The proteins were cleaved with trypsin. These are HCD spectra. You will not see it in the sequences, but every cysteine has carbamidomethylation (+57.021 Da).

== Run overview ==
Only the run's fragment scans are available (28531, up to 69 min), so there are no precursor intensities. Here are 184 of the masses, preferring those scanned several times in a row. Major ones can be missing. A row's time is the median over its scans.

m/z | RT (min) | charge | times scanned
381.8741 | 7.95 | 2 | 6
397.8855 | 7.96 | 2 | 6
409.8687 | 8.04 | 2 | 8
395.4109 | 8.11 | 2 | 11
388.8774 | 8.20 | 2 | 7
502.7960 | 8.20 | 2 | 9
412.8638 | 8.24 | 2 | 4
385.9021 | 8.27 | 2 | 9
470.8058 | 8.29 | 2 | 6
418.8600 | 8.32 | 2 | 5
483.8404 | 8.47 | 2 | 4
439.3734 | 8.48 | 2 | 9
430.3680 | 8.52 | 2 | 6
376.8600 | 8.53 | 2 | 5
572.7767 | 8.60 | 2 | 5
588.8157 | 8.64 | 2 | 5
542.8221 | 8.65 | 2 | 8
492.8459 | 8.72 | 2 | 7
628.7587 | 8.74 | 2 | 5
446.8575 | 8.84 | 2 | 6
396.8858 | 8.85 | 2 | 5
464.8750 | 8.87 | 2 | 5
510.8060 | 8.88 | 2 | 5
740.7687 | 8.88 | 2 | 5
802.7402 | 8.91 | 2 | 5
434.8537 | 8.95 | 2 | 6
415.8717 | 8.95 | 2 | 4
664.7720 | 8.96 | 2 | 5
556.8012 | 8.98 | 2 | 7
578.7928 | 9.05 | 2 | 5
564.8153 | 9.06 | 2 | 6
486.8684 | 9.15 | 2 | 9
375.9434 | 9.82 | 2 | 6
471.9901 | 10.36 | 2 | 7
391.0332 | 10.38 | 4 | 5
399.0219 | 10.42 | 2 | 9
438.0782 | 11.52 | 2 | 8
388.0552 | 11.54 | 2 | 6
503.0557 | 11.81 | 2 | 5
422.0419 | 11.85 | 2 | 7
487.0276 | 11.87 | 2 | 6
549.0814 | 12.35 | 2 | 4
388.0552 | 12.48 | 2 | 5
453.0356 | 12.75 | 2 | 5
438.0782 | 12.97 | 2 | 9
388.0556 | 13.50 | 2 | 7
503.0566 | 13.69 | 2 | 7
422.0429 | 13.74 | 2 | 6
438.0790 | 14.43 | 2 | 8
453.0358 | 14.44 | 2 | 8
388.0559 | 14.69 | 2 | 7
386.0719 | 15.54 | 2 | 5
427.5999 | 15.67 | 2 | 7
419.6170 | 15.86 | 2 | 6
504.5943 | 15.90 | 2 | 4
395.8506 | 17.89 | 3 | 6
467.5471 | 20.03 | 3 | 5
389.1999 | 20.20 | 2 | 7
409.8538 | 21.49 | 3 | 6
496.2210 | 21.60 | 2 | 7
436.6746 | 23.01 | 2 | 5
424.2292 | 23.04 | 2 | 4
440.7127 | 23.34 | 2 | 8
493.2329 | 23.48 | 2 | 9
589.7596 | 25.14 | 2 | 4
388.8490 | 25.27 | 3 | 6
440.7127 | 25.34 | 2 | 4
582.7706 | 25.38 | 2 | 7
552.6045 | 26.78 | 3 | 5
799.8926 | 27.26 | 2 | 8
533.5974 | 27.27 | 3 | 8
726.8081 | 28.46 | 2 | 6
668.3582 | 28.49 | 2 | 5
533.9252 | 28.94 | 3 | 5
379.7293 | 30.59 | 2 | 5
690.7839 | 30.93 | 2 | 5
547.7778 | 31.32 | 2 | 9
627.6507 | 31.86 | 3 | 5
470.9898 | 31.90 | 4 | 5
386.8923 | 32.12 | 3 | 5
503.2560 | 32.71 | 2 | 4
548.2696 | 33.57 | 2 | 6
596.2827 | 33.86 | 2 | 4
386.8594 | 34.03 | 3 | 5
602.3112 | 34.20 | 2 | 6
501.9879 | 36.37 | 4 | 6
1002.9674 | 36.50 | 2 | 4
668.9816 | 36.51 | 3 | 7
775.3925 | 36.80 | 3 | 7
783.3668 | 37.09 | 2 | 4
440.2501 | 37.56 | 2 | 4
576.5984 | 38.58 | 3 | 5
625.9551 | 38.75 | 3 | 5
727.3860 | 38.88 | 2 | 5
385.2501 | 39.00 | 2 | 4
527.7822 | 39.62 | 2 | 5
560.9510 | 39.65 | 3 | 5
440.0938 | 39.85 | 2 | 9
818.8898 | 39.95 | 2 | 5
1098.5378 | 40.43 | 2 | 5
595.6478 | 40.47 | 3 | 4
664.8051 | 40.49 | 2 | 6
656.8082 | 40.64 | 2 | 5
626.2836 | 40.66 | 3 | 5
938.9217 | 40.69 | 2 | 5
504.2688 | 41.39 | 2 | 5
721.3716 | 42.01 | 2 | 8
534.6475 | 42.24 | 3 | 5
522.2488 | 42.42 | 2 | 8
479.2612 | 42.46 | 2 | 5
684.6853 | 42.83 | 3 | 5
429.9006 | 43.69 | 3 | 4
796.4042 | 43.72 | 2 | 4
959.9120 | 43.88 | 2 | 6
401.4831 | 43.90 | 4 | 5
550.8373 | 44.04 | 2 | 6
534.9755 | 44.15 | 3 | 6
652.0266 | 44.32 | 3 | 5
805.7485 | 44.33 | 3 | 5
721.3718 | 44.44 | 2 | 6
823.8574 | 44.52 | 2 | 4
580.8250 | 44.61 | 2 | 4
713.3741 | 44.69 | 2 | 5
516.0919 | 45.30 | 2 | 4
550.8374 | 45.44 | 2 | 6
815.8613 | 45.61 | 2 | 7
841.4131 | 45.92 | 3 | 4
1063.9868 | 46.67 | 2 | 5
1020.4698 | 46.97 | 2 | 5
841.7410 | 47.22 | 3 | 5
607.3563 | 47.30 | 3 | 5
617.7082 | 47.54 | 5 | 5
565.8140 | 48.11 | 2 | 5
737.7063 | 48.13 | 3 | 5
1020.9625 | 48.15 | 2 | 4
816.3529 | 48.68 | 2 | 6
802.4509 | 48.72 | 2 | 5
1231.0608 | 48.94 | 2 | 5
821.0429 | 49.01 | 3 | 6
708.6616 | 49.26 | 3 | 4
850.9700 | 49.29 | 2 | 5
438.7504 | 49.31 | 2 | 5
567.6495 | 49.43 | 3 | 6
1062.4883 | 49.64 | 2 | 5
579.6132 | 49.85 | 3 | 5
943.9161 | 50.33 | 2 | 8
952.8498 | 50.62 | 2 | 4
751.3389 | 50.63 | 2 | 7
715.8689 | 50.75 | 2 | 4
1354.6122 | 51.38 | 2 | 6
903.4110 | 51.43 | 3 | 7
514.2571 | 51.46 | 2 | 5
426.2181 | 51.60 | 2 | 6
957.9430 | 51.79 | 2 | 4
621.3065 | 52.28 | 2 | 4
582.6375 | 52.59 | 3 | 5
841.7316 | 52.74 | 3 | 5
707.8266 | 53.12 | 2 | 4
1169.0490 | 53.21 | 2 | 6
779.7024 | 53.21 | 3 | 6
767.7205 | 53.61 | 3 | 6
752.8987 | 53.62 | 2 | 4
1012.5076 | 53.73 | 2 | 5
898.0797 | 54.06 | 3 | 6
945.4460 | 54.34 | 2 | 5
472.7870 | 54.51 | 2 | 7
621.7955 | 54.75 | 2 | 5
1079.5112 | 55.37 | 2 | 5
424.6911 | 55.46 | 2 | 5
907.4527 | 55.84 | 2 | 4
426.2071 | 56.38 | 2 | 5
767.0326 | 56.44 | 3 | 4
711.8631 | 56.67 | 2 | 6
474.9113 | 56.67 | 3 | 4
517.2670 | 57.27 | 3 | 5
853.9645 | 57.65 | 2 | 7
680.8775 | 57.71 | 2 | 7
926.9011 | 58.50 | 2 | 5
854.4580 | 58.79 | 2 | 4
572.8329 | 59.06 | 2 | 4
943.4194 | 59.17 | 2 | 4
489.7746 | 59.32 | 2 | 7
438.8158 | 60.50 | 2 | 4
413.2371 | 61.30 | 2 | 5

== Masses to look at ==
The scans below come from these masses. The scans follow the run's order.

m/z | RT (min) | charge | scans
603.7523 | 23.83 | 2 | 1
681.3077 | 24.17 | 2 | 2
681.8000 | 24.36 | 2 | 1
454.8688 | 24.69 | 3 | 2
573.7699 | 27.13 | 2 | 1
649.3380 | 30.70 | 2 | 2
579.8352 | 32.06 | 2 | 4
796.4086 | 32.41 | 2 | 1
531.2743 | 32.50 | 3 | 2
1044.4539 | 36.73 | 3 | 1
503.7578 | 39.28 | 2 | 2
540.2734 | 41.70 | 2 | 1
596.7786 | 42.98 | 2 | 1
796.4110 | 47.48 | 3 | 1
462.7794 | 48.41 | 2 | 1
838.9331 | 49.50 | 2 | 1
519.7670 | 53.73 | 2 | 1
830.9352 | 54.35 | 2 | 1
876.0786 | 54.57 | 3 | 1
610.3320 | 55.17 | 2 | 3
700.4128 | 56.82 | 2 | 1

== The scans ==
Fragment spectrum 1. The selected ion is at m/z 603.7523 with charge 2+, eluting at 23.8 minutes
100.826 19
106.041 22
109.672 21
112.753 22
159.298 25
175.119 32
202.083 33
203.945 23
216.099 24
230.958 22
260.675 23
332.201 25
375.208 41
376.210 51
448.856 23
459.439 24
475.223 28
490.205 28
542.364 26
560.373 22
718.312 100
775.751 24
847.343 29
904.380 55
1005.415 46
Possible identities:
1) SNTGEGGENADR (99%)
Fragment annotation:
175.119  y1
202.083  b2
216.099  int(NT)
475.223  y4
718.312  y7
847.343  y8
904.380  y9
1005.415  y10

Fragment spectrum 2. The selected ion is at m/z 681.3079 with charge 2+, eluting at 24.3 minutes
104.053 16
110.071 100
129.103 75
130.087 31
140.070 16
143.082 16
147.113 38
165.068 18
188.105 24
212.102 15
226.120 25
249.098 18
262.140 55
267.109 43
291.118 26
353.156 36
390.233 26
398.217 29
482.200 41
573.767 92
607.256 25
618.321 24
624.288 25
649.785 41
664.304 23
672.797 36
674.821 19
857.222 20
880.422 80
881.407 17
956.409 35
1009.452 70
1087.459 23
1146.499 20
Possible identities:
1) NTHEFDNNKDK (99%)
Fragment annotation:
110.071  immonium H
129.103  y1-H2O
130.087  y1-NH3
147.113  y1
188.105  a2
249.098  int(HE-H2O)
262.140  y2
267.109  int(HE)
353.156  b3
390.233  y3
482.200  b4
573.767  y9^2
618.321  y5
624.288  y10^2
672.797  prec-NH3^2
880.422  y7
1009.452  y8
1146.499  y9

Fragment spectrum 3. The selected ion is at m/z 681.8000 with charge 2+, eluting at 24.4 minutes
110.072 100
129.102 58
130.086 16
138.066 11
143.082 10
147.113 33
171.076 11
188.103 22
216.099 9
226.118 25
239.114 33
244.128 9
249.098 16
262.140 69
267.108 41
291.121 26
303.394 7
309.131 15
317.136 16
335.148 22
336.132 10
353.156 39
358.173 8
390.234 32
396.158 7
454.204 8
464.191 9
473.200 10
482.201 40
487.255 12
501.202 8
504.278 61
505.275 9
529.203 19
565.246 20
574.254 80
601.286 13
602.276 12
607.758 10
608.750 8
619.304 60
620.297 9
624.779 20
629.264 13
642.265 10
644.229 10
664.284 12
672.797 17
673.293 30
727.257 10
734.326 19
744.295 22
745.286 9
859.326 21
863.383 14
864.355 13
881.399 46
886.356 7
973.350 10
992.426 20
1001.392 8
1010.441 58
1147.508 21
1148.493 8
Against scan 2, the neutral mass is about 0.98 Da heavier. The peaks in common include that scan's b3, b4, y1, y2 and y3. Shifted by that mass, divided by the ion's charge: that scan's y5 to 619.304, y7 to 881.399, y8 to 1010.441, y9 to 1147.508, y9^2 to 574.254.
Possible identities:
1) NTHEFDN(+0.98)NKDK (98%)
Fragment annotation:
110.072  immonium H
129.102  y1-H2O
130.086  y1-NH3
147.113  y1
188.103  a2
216.099  b2
239.114  int(TH)
244.128  y2-H2O
249.098  int(HE-H2O)
262.140  y2
267.108  int(HE)
335.148  b3-H2O
336.132  b3-NH3
353.156  b3
358.173  int(N(+0.98)NK)
390.234  y3
454.204  a4
464.191  b4-H2O
473.200  int(DN(+0.98)NK)
482.201  b4
487.255  y4-NH3
504.278  y4
529.203  int(HEFD)
565.246  y9-H2O^2
574.254  y9^2
601.286  y5-H2O
602.276  y5-NH3
608.750  b10^2
619.304  y5
624.779  y10^2
629.264  b5
672.797  prec-H2O^2
673.293  prec-NH3^2
734.326  y6
744.295  b6
859.326  b7
863.383  y7-H2O
881.399  y7
992.426  y8-H2O
1010.441  y8
1147.508  y9

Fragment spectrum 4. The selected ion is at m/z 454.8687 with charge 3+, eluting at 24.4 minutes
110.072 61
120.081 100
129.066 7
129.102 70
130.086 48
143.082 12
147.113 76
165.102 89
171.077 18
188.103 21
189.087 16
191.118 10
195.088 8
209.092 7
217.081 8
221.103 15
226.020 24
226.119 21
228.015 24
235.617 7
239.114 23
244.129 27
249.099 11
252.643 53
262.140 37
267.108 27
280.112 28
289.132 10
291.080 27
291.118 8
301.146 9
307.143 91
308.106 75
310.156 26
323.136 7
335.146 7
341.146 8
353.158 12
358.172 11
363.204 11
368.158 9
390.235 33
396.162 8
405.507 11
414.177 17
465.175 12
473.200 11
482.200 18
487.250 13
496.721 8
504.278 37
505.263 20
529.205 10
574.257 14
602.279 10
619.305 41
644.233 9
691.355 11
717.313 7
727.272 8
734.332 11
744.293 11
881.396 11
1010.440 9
The same neutral mass as scan 3, in a different charge state and at about the same time. Recurring here: that scan's y2, y3, y4, y5, y6, y7, y8 and y9^2.
Possible identities:
1) NTHEFDN(+0.98)NKDK (60%)
2) NTHEFDNN(+0.98)KDK (35%)
Too few site-determining ions to place the modification firmly.
Fragment annotation (top candidate):
110.072  immonium H
120.081  immonium F
129.102  y1-H2O
130.086  y1-NH3
147.113  y1
188.103  a2
221.103  int(TH-H2O)
239.114  int(TH)
244.129  y2-H2O
249.099  int(HE-H2O)
252.643  y4^2
262.140  y2
267.108  int(HE)
310.156  y5^2
335.146  b3-H2O
353.158  b3
358.172  int(N(+0.98)NK)
368.158  int(THE)
390.235  y3
414.177  int(HEF)
465.175  b4-NH3
473.200  int(DN(+0.98)NK)
482.200  b4
487.250  y4-NH3
496.721  y8-H2O^2
504.278  y4
529.205  int(HEFD)
574.257  y9^2
602.279  y5-NH3
619.305  y5
727.272  b6-NH3
734.332  y6
744.293  b6
881.396  y7
1010.440  y8

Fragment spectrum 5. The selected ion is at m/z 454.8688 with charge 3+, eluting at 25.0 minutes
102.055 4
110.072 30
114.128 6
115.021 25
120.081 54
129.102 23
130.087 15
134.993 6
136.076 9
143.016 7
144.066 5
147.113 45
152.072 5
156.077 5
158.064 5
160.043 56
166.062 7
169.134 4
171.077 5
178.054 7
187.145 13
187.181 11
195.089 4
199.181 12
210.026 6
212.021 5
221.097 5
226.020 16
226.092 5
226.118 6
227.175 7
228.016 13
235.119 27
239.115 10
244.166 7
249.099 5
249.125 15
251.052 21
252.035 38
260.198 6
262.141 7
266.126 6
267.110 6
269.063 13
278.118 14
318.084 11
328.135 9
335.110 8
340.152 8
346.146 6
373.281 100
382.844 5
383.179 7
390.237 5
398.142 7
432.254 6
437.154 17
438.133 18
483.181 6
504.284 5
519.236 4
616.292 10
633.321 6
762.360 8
The same neutral mass as scan 3, at another charge. A modification may sit on another residue here, which would move the fragments between the two sites. Shared peaks include scan 3's y1, y2, y3 and y4.
Possible identities:
1) N(+0.98)THEFDNNKDK (50%)
2) NTHEFDN(+0.98)NKDK (15%)
Too few site-determining ions to place the modification firmly.
Fragment annotation (top candidate):
102.055  immonium E
110.072  immonium H
120.081  immonium F
129.102  y1-H2O
130.087  y1-NH3
147.113  y1
262.141  y2
382.844  y9^3
390.237  y3
483.181  b4
504.284  y4

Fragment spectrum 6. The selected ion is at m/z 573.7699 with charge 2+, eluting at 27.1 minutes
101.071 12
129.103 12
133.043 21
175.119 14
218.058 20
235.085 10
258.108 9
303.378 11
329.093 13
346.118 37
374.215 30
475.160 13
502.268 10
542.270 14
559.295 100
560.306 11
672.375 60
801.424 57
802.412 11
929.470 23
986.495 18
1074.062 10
Possible identities:
1) CGQELGQAQR (99%)
Fragment annotation:
101.071  immonium Q
133.043  a1
175.119  y1
218.058  b2
258.108  int(QE)
329.093  b3-NH3
346.118  b3
374.215  y3
475.160  b4
502.268  y4
542.270  y5-NH3
559.295  y5
672.375  y6
801.424  y7
929.470  y8
986.495  y9

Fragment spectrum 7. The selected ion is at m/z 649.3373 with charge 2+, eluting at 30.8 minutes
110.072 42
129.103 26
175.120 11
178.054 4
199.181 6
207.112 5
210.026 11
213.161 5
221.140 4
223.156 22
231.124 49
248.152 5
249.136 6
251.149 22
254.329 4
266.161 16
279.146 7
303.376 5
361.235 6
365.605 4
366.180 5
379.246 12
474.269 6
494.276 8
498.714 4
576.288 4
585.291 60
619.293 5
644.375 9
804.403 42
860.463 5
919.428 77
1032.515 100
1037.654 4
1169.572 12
Possible identities:
1) KHIDCGLGLER (99%)
Fragment annotation:
110.072  immonium H
175.120  y1
223.156  int(HI-CO)
248.152  b2-H2O
249.136  b2-NH3
251.149  int(HI)
266.161  b2
361.235  b3-H2O
366.180  int(HID)
379.246  b3
474.269  y4
494.276  b4
576.288  y10-H2O^2
585.291  y10^2
644.375  y6
804.403  y7
919.428  y8
1032.515  y9
1169.572  y10

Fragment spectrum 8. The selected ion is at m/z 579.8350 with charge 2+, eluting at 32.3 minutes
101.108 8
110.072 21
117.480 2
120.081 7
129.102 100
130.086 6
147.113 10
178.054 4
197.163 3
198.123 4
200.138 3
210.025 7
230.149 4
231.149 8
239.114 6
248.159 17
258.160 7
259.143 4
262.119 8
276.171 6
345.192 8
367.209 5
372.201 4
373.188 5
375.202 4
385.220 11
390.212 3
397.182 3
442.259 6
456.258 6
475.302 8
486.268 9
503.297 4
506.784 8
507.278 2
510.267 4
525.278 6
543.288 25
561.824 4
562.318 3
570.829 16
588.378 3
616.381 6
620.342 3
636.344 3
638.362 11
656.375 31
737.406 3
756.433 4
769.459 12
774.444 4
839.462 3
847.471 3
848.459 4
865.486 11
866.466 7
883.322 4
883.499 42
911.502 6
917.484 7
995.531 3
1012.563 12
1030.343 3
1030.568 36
Possible identities:
1) KFNILGTHTK (99%)
Fragment annotation:
101.108  a1
110.072  immonium H
120.081  immonium F
129.102  y1-H2O
130.086  y1-NH3
147.113  y1
230.149  y2-H2O
239.114  int(TH)
248.159  y2
258.160  b2-H2O
259.143  b2-NH3
262.119  int(FN)
276.171  b2
367.209  y3-H2O
372.201  b3-H2O
373.188  b3-NH3
375.202  int(FNI)
385.220  y3
390.212  b3
397.182  int(GTHT)
442.259  y8^2
456.258  b8^2
475.302  a4
486.268  y4
503.297  b4
506.784  b9^2
507.278  y9-NH3^2
525.278  y5-H2O
543.288  y5
570.829  prec-H2O^2
616.381  b5
638.362  y6-H2O
656.375  y6
756.433  b7-H2O
769.459  y7
774.444  b7
865.486  y8-H2O
866.466  y8-NH3
883.499  y8
911.502  b8
995.531  b9-NH3
1012.563  b9
1030.568  y9

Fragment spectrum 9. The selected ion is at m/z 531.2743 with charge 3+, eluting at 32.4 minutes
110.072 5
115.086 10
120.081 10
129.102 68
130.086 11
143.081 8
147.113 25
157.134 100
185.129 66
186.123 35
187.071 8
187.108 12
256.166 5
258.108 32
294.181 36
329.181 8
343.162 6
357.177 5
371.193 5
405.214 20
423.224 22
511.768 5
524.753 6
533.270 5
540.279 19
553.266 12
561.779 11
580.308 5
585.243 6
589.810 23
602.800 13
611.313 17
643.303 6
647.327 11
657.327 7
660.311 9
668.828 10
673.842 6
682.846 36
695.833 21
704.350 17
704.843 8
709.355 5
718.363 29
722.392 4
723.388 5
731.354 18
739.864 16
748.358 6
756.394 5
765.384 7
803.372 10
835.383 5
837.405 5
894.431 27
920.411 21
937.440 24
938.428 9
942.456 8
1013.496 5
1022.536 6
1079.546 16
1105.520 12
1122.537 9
Possible identities:
1) LAADVGKGDGQR(+0.98)EFK (90%)
Fragment annotation:
115.086  int(AA-CO)
120.081  immonium F
129.102  y1-H2O
130.086  y1-NH3
143.081  int(AA)
147.113  y1
157.134  a2
185.129  b2
186.123  int(GK)
187.071  int(AD)
256.166  b3
258.108  int(AAD)
294.181  y2
343.162  int(ADVG)
357.177  int(AADV)
371.193  b4
405.214  y3-H2O
423.224  y3
524.753  y9-NH3^2
533.270  y9^2
553.266  y10-NH3^2
561.779  y10^2
580.308  y4
602.800  y11-NH3^2
611.313  y11^2
660.311  y12-NH3^2
668.828  y12^2
695.833  y13-NH3^2
704.350  y13^2
731.354  y14-NH3^2
739.864  y14^2
748.358  y6-NH3
765.384  y6
920.411  y8-NH3
937.440  y8
1105.520  y10-NH3

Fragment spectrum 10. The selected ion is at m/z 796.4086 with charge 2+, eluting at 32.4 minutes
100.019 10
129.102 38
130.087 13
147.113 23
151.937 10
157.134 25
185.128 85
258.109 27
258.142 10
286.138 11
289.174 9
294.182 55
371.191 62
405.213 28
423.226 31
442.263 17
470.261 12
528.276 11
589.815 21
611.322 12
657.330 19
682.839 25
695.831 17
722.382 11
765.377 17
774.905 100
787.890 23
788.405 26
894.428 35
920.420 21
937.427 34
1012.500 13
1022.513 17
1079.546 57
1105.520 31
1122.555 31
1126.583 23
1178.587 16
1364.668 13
The same neutral mass as scan 9, in a different charge state and at about the same time. The peaks in common include scan 9's b2, b4, y1, y2, y3, y6, y8 and y11^2.
Possible identities:
1) LAADVGKGDGQR(+0.98)EFK (90%)
Fragment annotation:
129.102  y1-H2O
130.087  y1-NH3
147.113  y1
157.134  a2
185.128  b2
258.109  int(AAD)
286.138  int(ADV)
294.182  y2
371.191  b4
405.213  y3-H2O
423.226  y3
442.263  a5
470.261  b5
611.322  y11^2
695.831  y13-NH3^2
765.377  y6
787.890  prec-NH3^2
920.420  y8-NH3
937.427  y8
1012.500  b11
1105.520  y10-NH3
1122.555  y10

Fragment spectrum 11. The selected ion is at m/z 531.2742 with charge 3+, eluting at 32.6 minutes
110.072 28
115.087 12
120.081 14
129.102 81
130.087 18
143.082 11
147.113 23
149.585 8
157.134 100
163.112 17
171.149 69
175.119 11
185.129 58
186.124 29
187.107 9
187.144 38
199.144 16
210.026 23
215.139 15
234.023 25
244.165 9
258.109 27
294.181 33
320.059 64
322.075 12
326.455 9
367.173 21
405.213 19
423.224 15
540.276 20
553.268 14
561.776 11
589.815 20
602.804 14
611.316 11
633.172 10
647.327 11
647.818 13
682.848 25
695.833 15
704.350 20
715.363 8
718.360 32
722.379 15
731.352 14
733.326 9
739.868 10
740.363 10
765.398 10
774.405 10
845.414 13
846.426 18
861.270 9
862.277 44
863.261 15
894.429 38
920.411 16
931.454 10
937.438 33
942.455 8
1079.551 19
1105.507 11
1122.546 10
Same precursor as scan 9 and at about the same time. Shared peaks include scan 9's y2, y3, y6, y8, y10^2, y11^2, y13^2 and y14^2.
Possible identities:
1) LAADVGKGDGQR(+0.98)EFK (99%)
Fragment annotation:
120.081  immonium F
129.102  y1-H2O
130.087  y1-NH3
147.113  y1
157.134  a2
185.129  b2
258.109  int(AAD)
294.181  y2
405.213  y3-H2O
423.224  y3
553.268  y10-NH3^2
561.776  y10^2
602.804  y11-NH3^2
611.316  y11^2
695.833  y13-NH3^2
704.350  y13^2
731.352  y14-NH3^2
739.868  y14^2
765.398  y6
920.411  y8-NH3
937.438  y8
1122.546  y10

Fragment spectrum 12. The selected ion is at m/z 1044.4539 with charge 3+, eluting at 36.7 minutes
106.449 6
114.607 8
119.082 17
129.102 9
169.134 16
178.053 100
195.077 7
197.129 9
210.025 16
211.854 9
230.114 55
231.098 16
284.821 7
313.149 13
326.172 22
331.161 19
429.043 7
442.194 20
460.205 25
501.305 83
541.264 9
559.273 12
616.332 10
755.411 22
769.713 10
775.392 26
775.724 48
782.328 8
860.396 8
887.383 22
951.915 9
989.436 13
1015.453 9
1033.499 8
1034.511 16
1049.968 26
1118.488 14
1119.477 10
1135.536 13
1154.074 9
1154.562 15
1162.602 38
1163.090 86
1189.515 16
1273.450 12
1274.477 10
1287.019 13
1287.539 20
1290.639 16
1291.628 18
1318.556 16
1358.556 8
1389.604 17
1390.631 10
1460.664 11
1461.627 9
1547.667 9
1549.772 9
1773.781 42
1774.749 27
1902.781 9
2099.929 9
Possible identities:
1) TQTEVGSGDGTPVEPESAAEAEEEDDPKEK (90%)
Fragment annotation:
129.102  y1-H2O
230.114  b2
313.149  b3-H2O
326.172  int(PVE)
331.161  b3
442.194  b4-H2O
460.205  b4
501.305  y4
541.264  b5-H2O
559.273  b5
616.332  y5
860.396  y7
887.383  y16^2
951.915  y17^2
989.436  y8
1049.968  y19^2
1118.488  y9
1189.515  y10
1318.556  y11
1389.604  y12
1460.664  y13
1547.667  y14
1773.781  y16
1902.781  y17

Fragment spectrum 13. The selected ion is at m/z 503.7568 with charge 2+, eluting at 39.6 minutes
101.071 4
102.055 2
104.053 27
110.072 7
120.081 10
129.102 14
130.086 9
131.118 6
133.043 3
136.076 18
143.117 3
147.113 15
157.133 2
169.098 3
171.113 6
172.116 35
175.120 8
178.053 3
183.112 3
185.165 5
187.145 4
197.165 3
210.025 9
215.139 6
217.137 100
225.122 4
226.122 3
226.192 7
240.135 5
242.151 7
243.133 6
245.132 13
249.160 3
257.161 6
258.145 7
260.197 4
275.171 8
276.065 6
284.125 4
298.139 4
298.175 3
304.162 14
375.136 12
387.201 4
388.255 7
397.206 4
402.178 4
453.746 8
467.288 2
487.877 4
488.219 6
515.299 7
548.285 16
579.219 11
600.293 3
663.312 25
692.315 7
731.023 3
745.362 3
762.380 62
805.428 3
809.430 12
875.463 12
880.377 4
Possible identities:
1) MIVDCLQK (99%)
Fragment annotation:
101.071  immonium Q
104.053  immonium M
129.102  y1-H2O
130.086  y1-NH3
133.043  immonium C(cam)
147.113  y1
217.137  a2
242.151  int(LQ)
245.132  b2
257.161  y2-H2O
258.145  y2-NH3
275.171  y2
276.065  int(DC)
375.136  int(VDC)
388.255  y3
402.178  int(CLQ)
488.219  int(IVDC)
548.285  y4
663.312  y5
745.362  y6-NH3
762.380  y6
875.463  y7

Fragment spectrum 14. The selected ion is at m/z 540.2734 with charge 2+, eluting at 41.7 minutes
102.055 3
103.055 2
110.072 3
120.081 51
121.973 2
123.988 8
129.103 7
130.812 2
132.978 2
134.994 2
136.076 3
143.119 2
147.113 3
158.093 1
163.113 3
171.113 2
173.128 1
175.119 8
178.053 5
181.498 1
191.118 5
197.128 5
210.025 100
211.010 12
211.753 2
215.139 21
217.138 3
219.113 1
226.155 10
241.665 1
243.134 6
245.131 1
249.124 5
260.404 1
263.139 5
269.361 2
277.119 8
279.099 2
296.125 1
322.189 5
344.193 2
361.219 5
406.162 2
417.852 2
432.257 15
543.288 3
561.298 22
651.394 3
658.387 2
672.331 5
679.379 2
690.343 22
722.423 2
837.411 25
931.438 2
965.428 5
Possible identities:
1) ELFEEASVR (99%)
Fragment annotation:
102.055  a1
120.081  immonium F
158.093  y1-NH3
175.119  y1
215.139  a2
243.134  b2
249.124  int(FE-CO)
277.119  int(FE)
344.193  y3-NH3
361.219  y3
406.162  int(FEE)
432.257  y4
543.288  y5-H2O
561.298  y5
672.331  y6-H2O
690.343  y6
837.411  y7

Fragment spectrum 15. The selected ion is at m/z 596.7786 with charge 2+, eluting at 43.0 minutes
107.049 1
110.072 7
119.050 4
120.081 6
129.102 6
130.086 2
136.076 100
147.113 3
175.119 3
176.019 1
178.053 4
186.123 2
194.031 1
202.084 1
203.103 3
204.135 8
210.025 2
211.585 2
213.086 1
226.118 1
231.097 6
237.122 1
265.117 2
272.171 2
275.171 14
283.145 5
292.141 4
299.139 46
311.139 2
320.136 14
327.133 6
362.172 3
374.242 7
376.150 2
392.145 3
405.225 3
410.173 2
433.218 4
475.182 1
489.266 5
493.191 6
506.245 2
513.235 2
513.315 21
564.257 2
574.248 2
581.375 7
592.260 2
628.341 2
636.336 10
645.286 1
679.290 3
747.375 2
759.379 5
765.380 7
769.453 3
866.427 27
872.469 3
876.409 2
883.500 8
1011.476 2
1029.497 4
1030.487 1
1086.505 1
Possible identities:
1) YYTEFDVAGK (99%)
Fragment annotation:
120.081  immonium F
129.102  y1-H2O
130.086  y1-NH3
136.076  immonium Y
147.113  y1
186.123  y2-H2O
203.103  int(TE-CO)
204.135  y2
213.086  int(TE-H2O)
231.097  int(TE)
237.122  int(YT-CO)
265.117  int(YT)
275.171  y3
299.139  a2
327.133  b2
362.172  int(FDV)
374.242  y4
392.145  int(EFD)
410.173  b3-H2O
489.266  y5
493.191  int(TEFD)
506.245  y9-H2O^2
636.336  y6
747.375  y7-H2O
765.380  y7
866.427  y8
1011.476  y9-H2O
1029.497  y9

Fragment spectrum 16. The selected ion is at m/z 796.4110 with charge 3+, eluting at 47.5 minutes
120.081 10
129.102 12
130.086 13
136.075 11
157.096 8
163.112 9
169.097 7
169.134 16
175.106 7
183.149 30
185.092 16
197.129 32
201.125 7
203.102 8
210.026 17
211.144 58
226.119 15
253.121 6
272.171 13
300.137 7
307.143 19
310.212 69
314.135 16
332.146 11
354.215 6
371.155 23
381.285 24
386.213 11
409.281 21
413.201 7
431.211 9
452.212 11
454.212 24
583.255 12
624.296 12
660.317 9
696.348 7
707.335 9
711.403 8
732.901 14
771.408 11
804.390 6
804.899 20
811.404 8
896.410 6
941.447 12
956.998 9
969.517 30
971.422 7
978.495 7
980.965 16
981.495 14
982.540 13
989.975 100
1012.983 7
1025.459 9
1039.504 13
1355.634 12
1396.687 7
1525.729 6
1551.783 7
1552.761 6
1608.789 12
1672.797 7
Possible identities:
1) VPIVPGTDGPVTTKEEALEFCK (99%)
Fragment annotation:
120.081  immonium F
129.102  y1-H2O
130.086  y1-NH3
169.134  a2
175.106  int(TT-CO)
183.149  int(PI-CO)
185.092  int(TT-H2O)
197.129  b2
201.125  int(VT)
203.102  int(TT)
211.144  int(PI)
307.143  y2
310.212  b3
371.155  int(PGTD)
381.285  a4
409.281  b4
454.212  y3
583.255  y4
804.899  y14^2
896.410  y7
941.447  y17^2
980.965  y18-H2O^2
989.975  y18^2
1025.459  y8
1039.504  y19^2
1551.783  y13
1608.789  y14

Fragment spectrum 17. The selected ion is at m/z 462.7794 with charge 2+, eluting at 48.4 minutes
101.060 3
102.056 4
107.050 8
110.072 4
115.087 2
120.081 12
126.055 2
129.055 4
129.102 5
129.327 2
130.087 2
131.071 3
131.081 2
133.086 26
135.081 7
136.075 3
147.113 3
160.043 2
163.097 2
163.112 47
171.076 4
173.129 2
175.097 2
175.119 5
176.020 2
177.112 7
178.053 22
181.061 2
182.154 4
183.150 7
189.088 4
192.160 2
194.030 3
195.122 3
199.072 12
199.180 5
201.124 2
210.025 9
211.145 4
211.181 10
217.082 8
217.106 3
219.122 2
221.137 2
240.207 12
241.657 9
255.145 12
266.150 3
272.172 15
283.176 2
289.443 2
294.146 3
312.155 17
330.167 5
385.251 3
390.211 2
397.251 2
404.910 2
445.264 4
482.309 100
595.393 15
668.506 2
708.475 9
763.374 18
Possible identities:
1) ESLLPIPR (99%)
Fragment annotation:
102.056  a1
173.129  int(SL-CO)
175.119  y1
183.150  int(LP-CO)
189.088  a2
199.072  b2-H2O
201.124  int(SL)
211.145  int(LP)
217.082  b2
241.657  y4^2
255.145  y2-NH3
272.172  y2
312.155  b3-H2O
330.167  b3
482.309  y4
595.393  y5
708.475  y6

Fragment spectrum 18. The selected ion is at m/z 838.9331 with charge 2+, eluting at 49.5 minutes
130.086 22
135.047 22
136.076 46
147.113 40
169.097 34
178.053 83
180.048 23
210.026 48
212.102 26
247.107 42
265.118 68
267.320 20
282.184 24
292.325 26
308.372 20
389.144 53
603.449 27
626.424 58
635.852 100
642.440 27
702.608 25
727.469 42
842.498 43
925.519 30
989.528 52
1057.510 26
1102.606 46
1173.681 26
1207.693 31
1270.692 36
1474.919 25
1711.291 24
Possible identities:
1) EYNPAIM(+15.99)DTPGVLLK (99%)
Fragment annotation:
130.086  y1-NH3
136.076  immonium Y
147.113  y1
169.097  int(PA)
212.102  int(NP)
265.118  a2
389.144  b3-H2O
626.424  y6
635.852  y12^2
727.469  y7
842.498  y8
989.528  y9
1102.606  y10
1270.692  y12

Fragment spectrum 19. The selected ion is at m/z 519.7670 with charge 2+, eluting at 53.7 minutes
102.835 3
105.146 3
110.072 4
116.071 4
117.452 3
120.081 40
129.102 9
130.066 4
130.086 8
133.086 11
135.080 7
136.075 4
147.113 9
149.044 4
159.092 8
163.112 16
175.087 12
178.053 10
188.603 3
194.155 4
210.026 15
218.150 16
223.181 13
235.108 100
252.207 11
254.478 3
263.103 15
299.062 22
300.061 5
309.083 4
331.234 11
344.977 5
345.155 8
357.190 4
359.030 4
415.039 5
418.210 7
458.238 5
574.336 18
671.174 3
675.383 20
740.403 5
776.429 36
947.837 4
Possible identities:
1) DFTTGWLAK (99%)
Fragment annotation:
120.081  immonium F
129.102  y1-H2O
130.086  y1-NH3
147.113  y1
159.092  immonium W
218.150  y2
235.108  a2
263.103  b2
331.234  y3
345.155  int(TGW)
357.190  int(GWL)
458.238  int(TGWL)
574.336  y5
675.383  y6
776.429  y7

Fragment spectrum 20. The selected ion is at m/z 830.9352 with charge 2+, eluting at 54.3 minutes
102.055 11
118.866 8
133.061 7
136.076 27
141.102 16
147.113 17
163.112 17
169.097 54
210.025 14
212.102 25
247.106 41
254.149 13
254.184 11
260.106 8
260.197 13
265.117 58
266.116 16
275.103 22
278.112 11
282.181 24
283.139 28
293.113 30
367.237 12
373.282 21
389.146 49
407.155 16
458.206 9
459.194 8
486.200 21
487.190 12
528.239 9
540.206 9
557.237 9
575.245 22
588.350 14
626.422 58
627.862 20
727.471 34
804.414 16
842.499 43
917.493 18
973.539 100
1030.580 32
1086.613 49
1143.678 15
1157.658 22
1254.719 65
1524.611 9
Against scan 18, the neutral mass is about 16.00 Da lighter. Shared peaks include scan 18's y1, y6, y7 and y8. Moved by the same mass, divided by the ion's charge: scan 18's y9 to 973.539, y10 to 1086.613, y12 to 1254.719, y12^2 to 627.862.
Possible identities:
1) EYNPAIMDTPGVLLK (99%)
Fragment annotation:
102.055  a1
136.076  immonium Y
141.102  int(PA-CO)
147.113  y1
169.097  int(PA)
212.102  int(NP)
254.149  int(PGV)
260.197  y2
265.117  a2
275.103  b2-H2O
278.112  int(YN)
282.181  int(PAI)
283.139  int(NPA)
293.113  b2
367.237  int(PGVL)
373.282  y3
389.146  b3-H2O
407.155  b3
486.200  b4-H2O
557.237  b5-H2O
575.245  b5
626.422  y6
627.862  y12^2
727.471  y7
842.499  y8
973.539  y9
1086.613  y10
1157.658  y11
1254.719  y12

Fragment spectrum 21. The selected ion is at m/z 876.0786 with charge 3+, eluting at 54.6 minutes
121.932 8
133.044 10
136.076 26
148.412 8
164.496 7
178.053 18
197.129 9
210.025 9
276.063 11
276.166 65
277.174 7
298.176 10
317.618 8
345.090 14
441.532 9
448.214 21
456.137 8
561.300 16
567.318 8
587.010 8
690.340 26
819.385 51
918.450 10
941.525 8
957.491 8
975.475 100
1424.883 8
Possible identities:
1) LTTPTAEELGYCDSIGVEELGDTR (90%)
Fragment annotation:
133.044  immonium C(cam)
136.076  immonium Y
197.129  b2-H2O
276.063  int(CD)
276.166  y2
298.176  b3-H2O
448.214  y4
561.300  y5
567.318  b6-H2O
690.340  y6
819.385  y7
918.450  y8
975.475  y9

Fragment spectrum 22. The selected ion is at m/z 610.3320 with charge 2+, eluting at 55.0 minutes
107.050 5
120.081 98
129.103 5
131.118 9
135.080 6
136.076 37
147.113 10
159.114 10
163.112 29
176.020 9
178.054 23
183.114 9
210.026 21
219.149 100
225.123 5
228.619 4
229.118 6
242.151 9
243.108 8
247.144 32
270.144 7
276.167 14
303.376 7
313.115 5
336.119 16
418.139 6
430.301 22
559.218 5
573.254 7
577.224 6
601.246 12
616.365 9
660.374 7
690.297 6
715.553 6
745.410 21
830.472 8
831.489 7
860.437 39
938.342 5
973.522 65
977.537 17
Possible identities:
1) FVLDEADGLLK (99%)
Fragment annotation:
120.081  immonium F
129.103  y1-H2O
147.113  y1
219.149  a2
229.118  int(LD)
247.144  b2
430.301  y4
616.365  y6
745.410  y7
860.437  y8
973.522  y9

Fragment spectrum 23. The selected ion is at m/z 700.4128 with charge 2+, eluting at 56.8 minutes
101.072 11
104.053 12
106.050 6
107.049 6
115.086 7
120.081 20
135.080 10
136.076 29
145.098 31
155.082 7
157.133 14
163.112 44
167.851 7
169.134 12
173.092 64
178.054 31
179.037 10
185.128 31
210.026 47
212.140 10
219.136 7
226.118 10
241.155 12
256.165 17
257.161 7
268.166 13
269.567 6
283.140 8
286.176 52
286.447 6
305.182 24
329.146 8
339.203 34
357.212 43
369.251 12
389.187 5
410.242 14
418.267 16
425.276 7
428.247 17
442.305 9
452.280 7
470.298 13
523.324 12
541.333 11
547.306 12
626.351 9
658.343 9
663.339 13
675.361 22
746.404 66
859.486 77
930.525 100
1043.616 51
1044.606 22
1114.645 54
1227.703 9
Possible identities:
1) TAIALAIAQELGTK (99%)
Fragment annotation:
101.072  immonium Q
145.098  a2
155.082  b2-H2O
157.133  int(AI-CO)
173.092  b2
185.128  int(AI)
256.165  int(AIA)
268.166  b3-H2O
286.176  b3
305.182  y3
329.146  int(AQE)
339.203  b4-H2O
357.212  b4
369.251  int(AIAL)
418.267  y4
442.305  a5
470.298  b5
523.324  b6-H2O
541.333  b6
547.306  y5
658.343  y6-NH3
675.361  y6
746.404  y7
859.486  y8
930.525  y9
1043.616  y10
1114.645  y11

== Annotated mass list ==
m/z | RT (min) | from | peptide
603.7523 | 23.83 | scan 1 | SNTGEGGENADR
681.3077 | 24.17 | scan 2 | NTHEFDNNKDK
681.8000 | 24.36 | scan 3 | NTHEFDN(+0.98)NKDK
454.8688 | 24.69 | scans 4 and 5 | NTHEFDN(+0.98)NKDK (site uncertain)
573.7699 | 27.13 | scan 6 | CGQELGQAQR
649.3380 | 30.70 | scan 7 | KHIDCGLGLER
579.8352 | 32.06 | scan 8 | KFNILGTHTK
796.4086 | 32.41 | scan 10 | LAADVGKGDGQR(+0.98)EFK
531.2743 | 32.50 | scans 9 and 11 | LAADVGKGDGQR(+0.98)EFK
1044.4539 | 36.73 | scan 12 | TQTEVGSGDGTPVEPESAAEAEEEDDPKEK
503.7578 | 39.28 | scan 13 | MIVDCLQK
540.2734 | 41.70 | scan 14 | ELFEEASVR
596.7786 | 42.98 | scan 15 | YYTEFDVAGK
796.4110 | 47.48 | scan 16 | VPIVPGTDGPVTTKEEALEFCK
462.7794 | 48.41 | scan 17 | ESLLPIPR
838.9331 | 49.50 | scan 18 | EYNPAIM(+15.99)DTPGVLLK
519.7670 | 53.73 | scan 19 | DFTTGWLAK
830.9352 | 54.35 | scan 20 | EYNPAIMDTPGVLLK
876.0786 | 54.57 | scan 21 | LTTPTAEELGYCDSIGVEELGDTR
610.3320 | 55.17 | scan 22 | FVLDEADGLLK
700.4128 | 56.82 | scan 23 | TAIALAIAQELGTK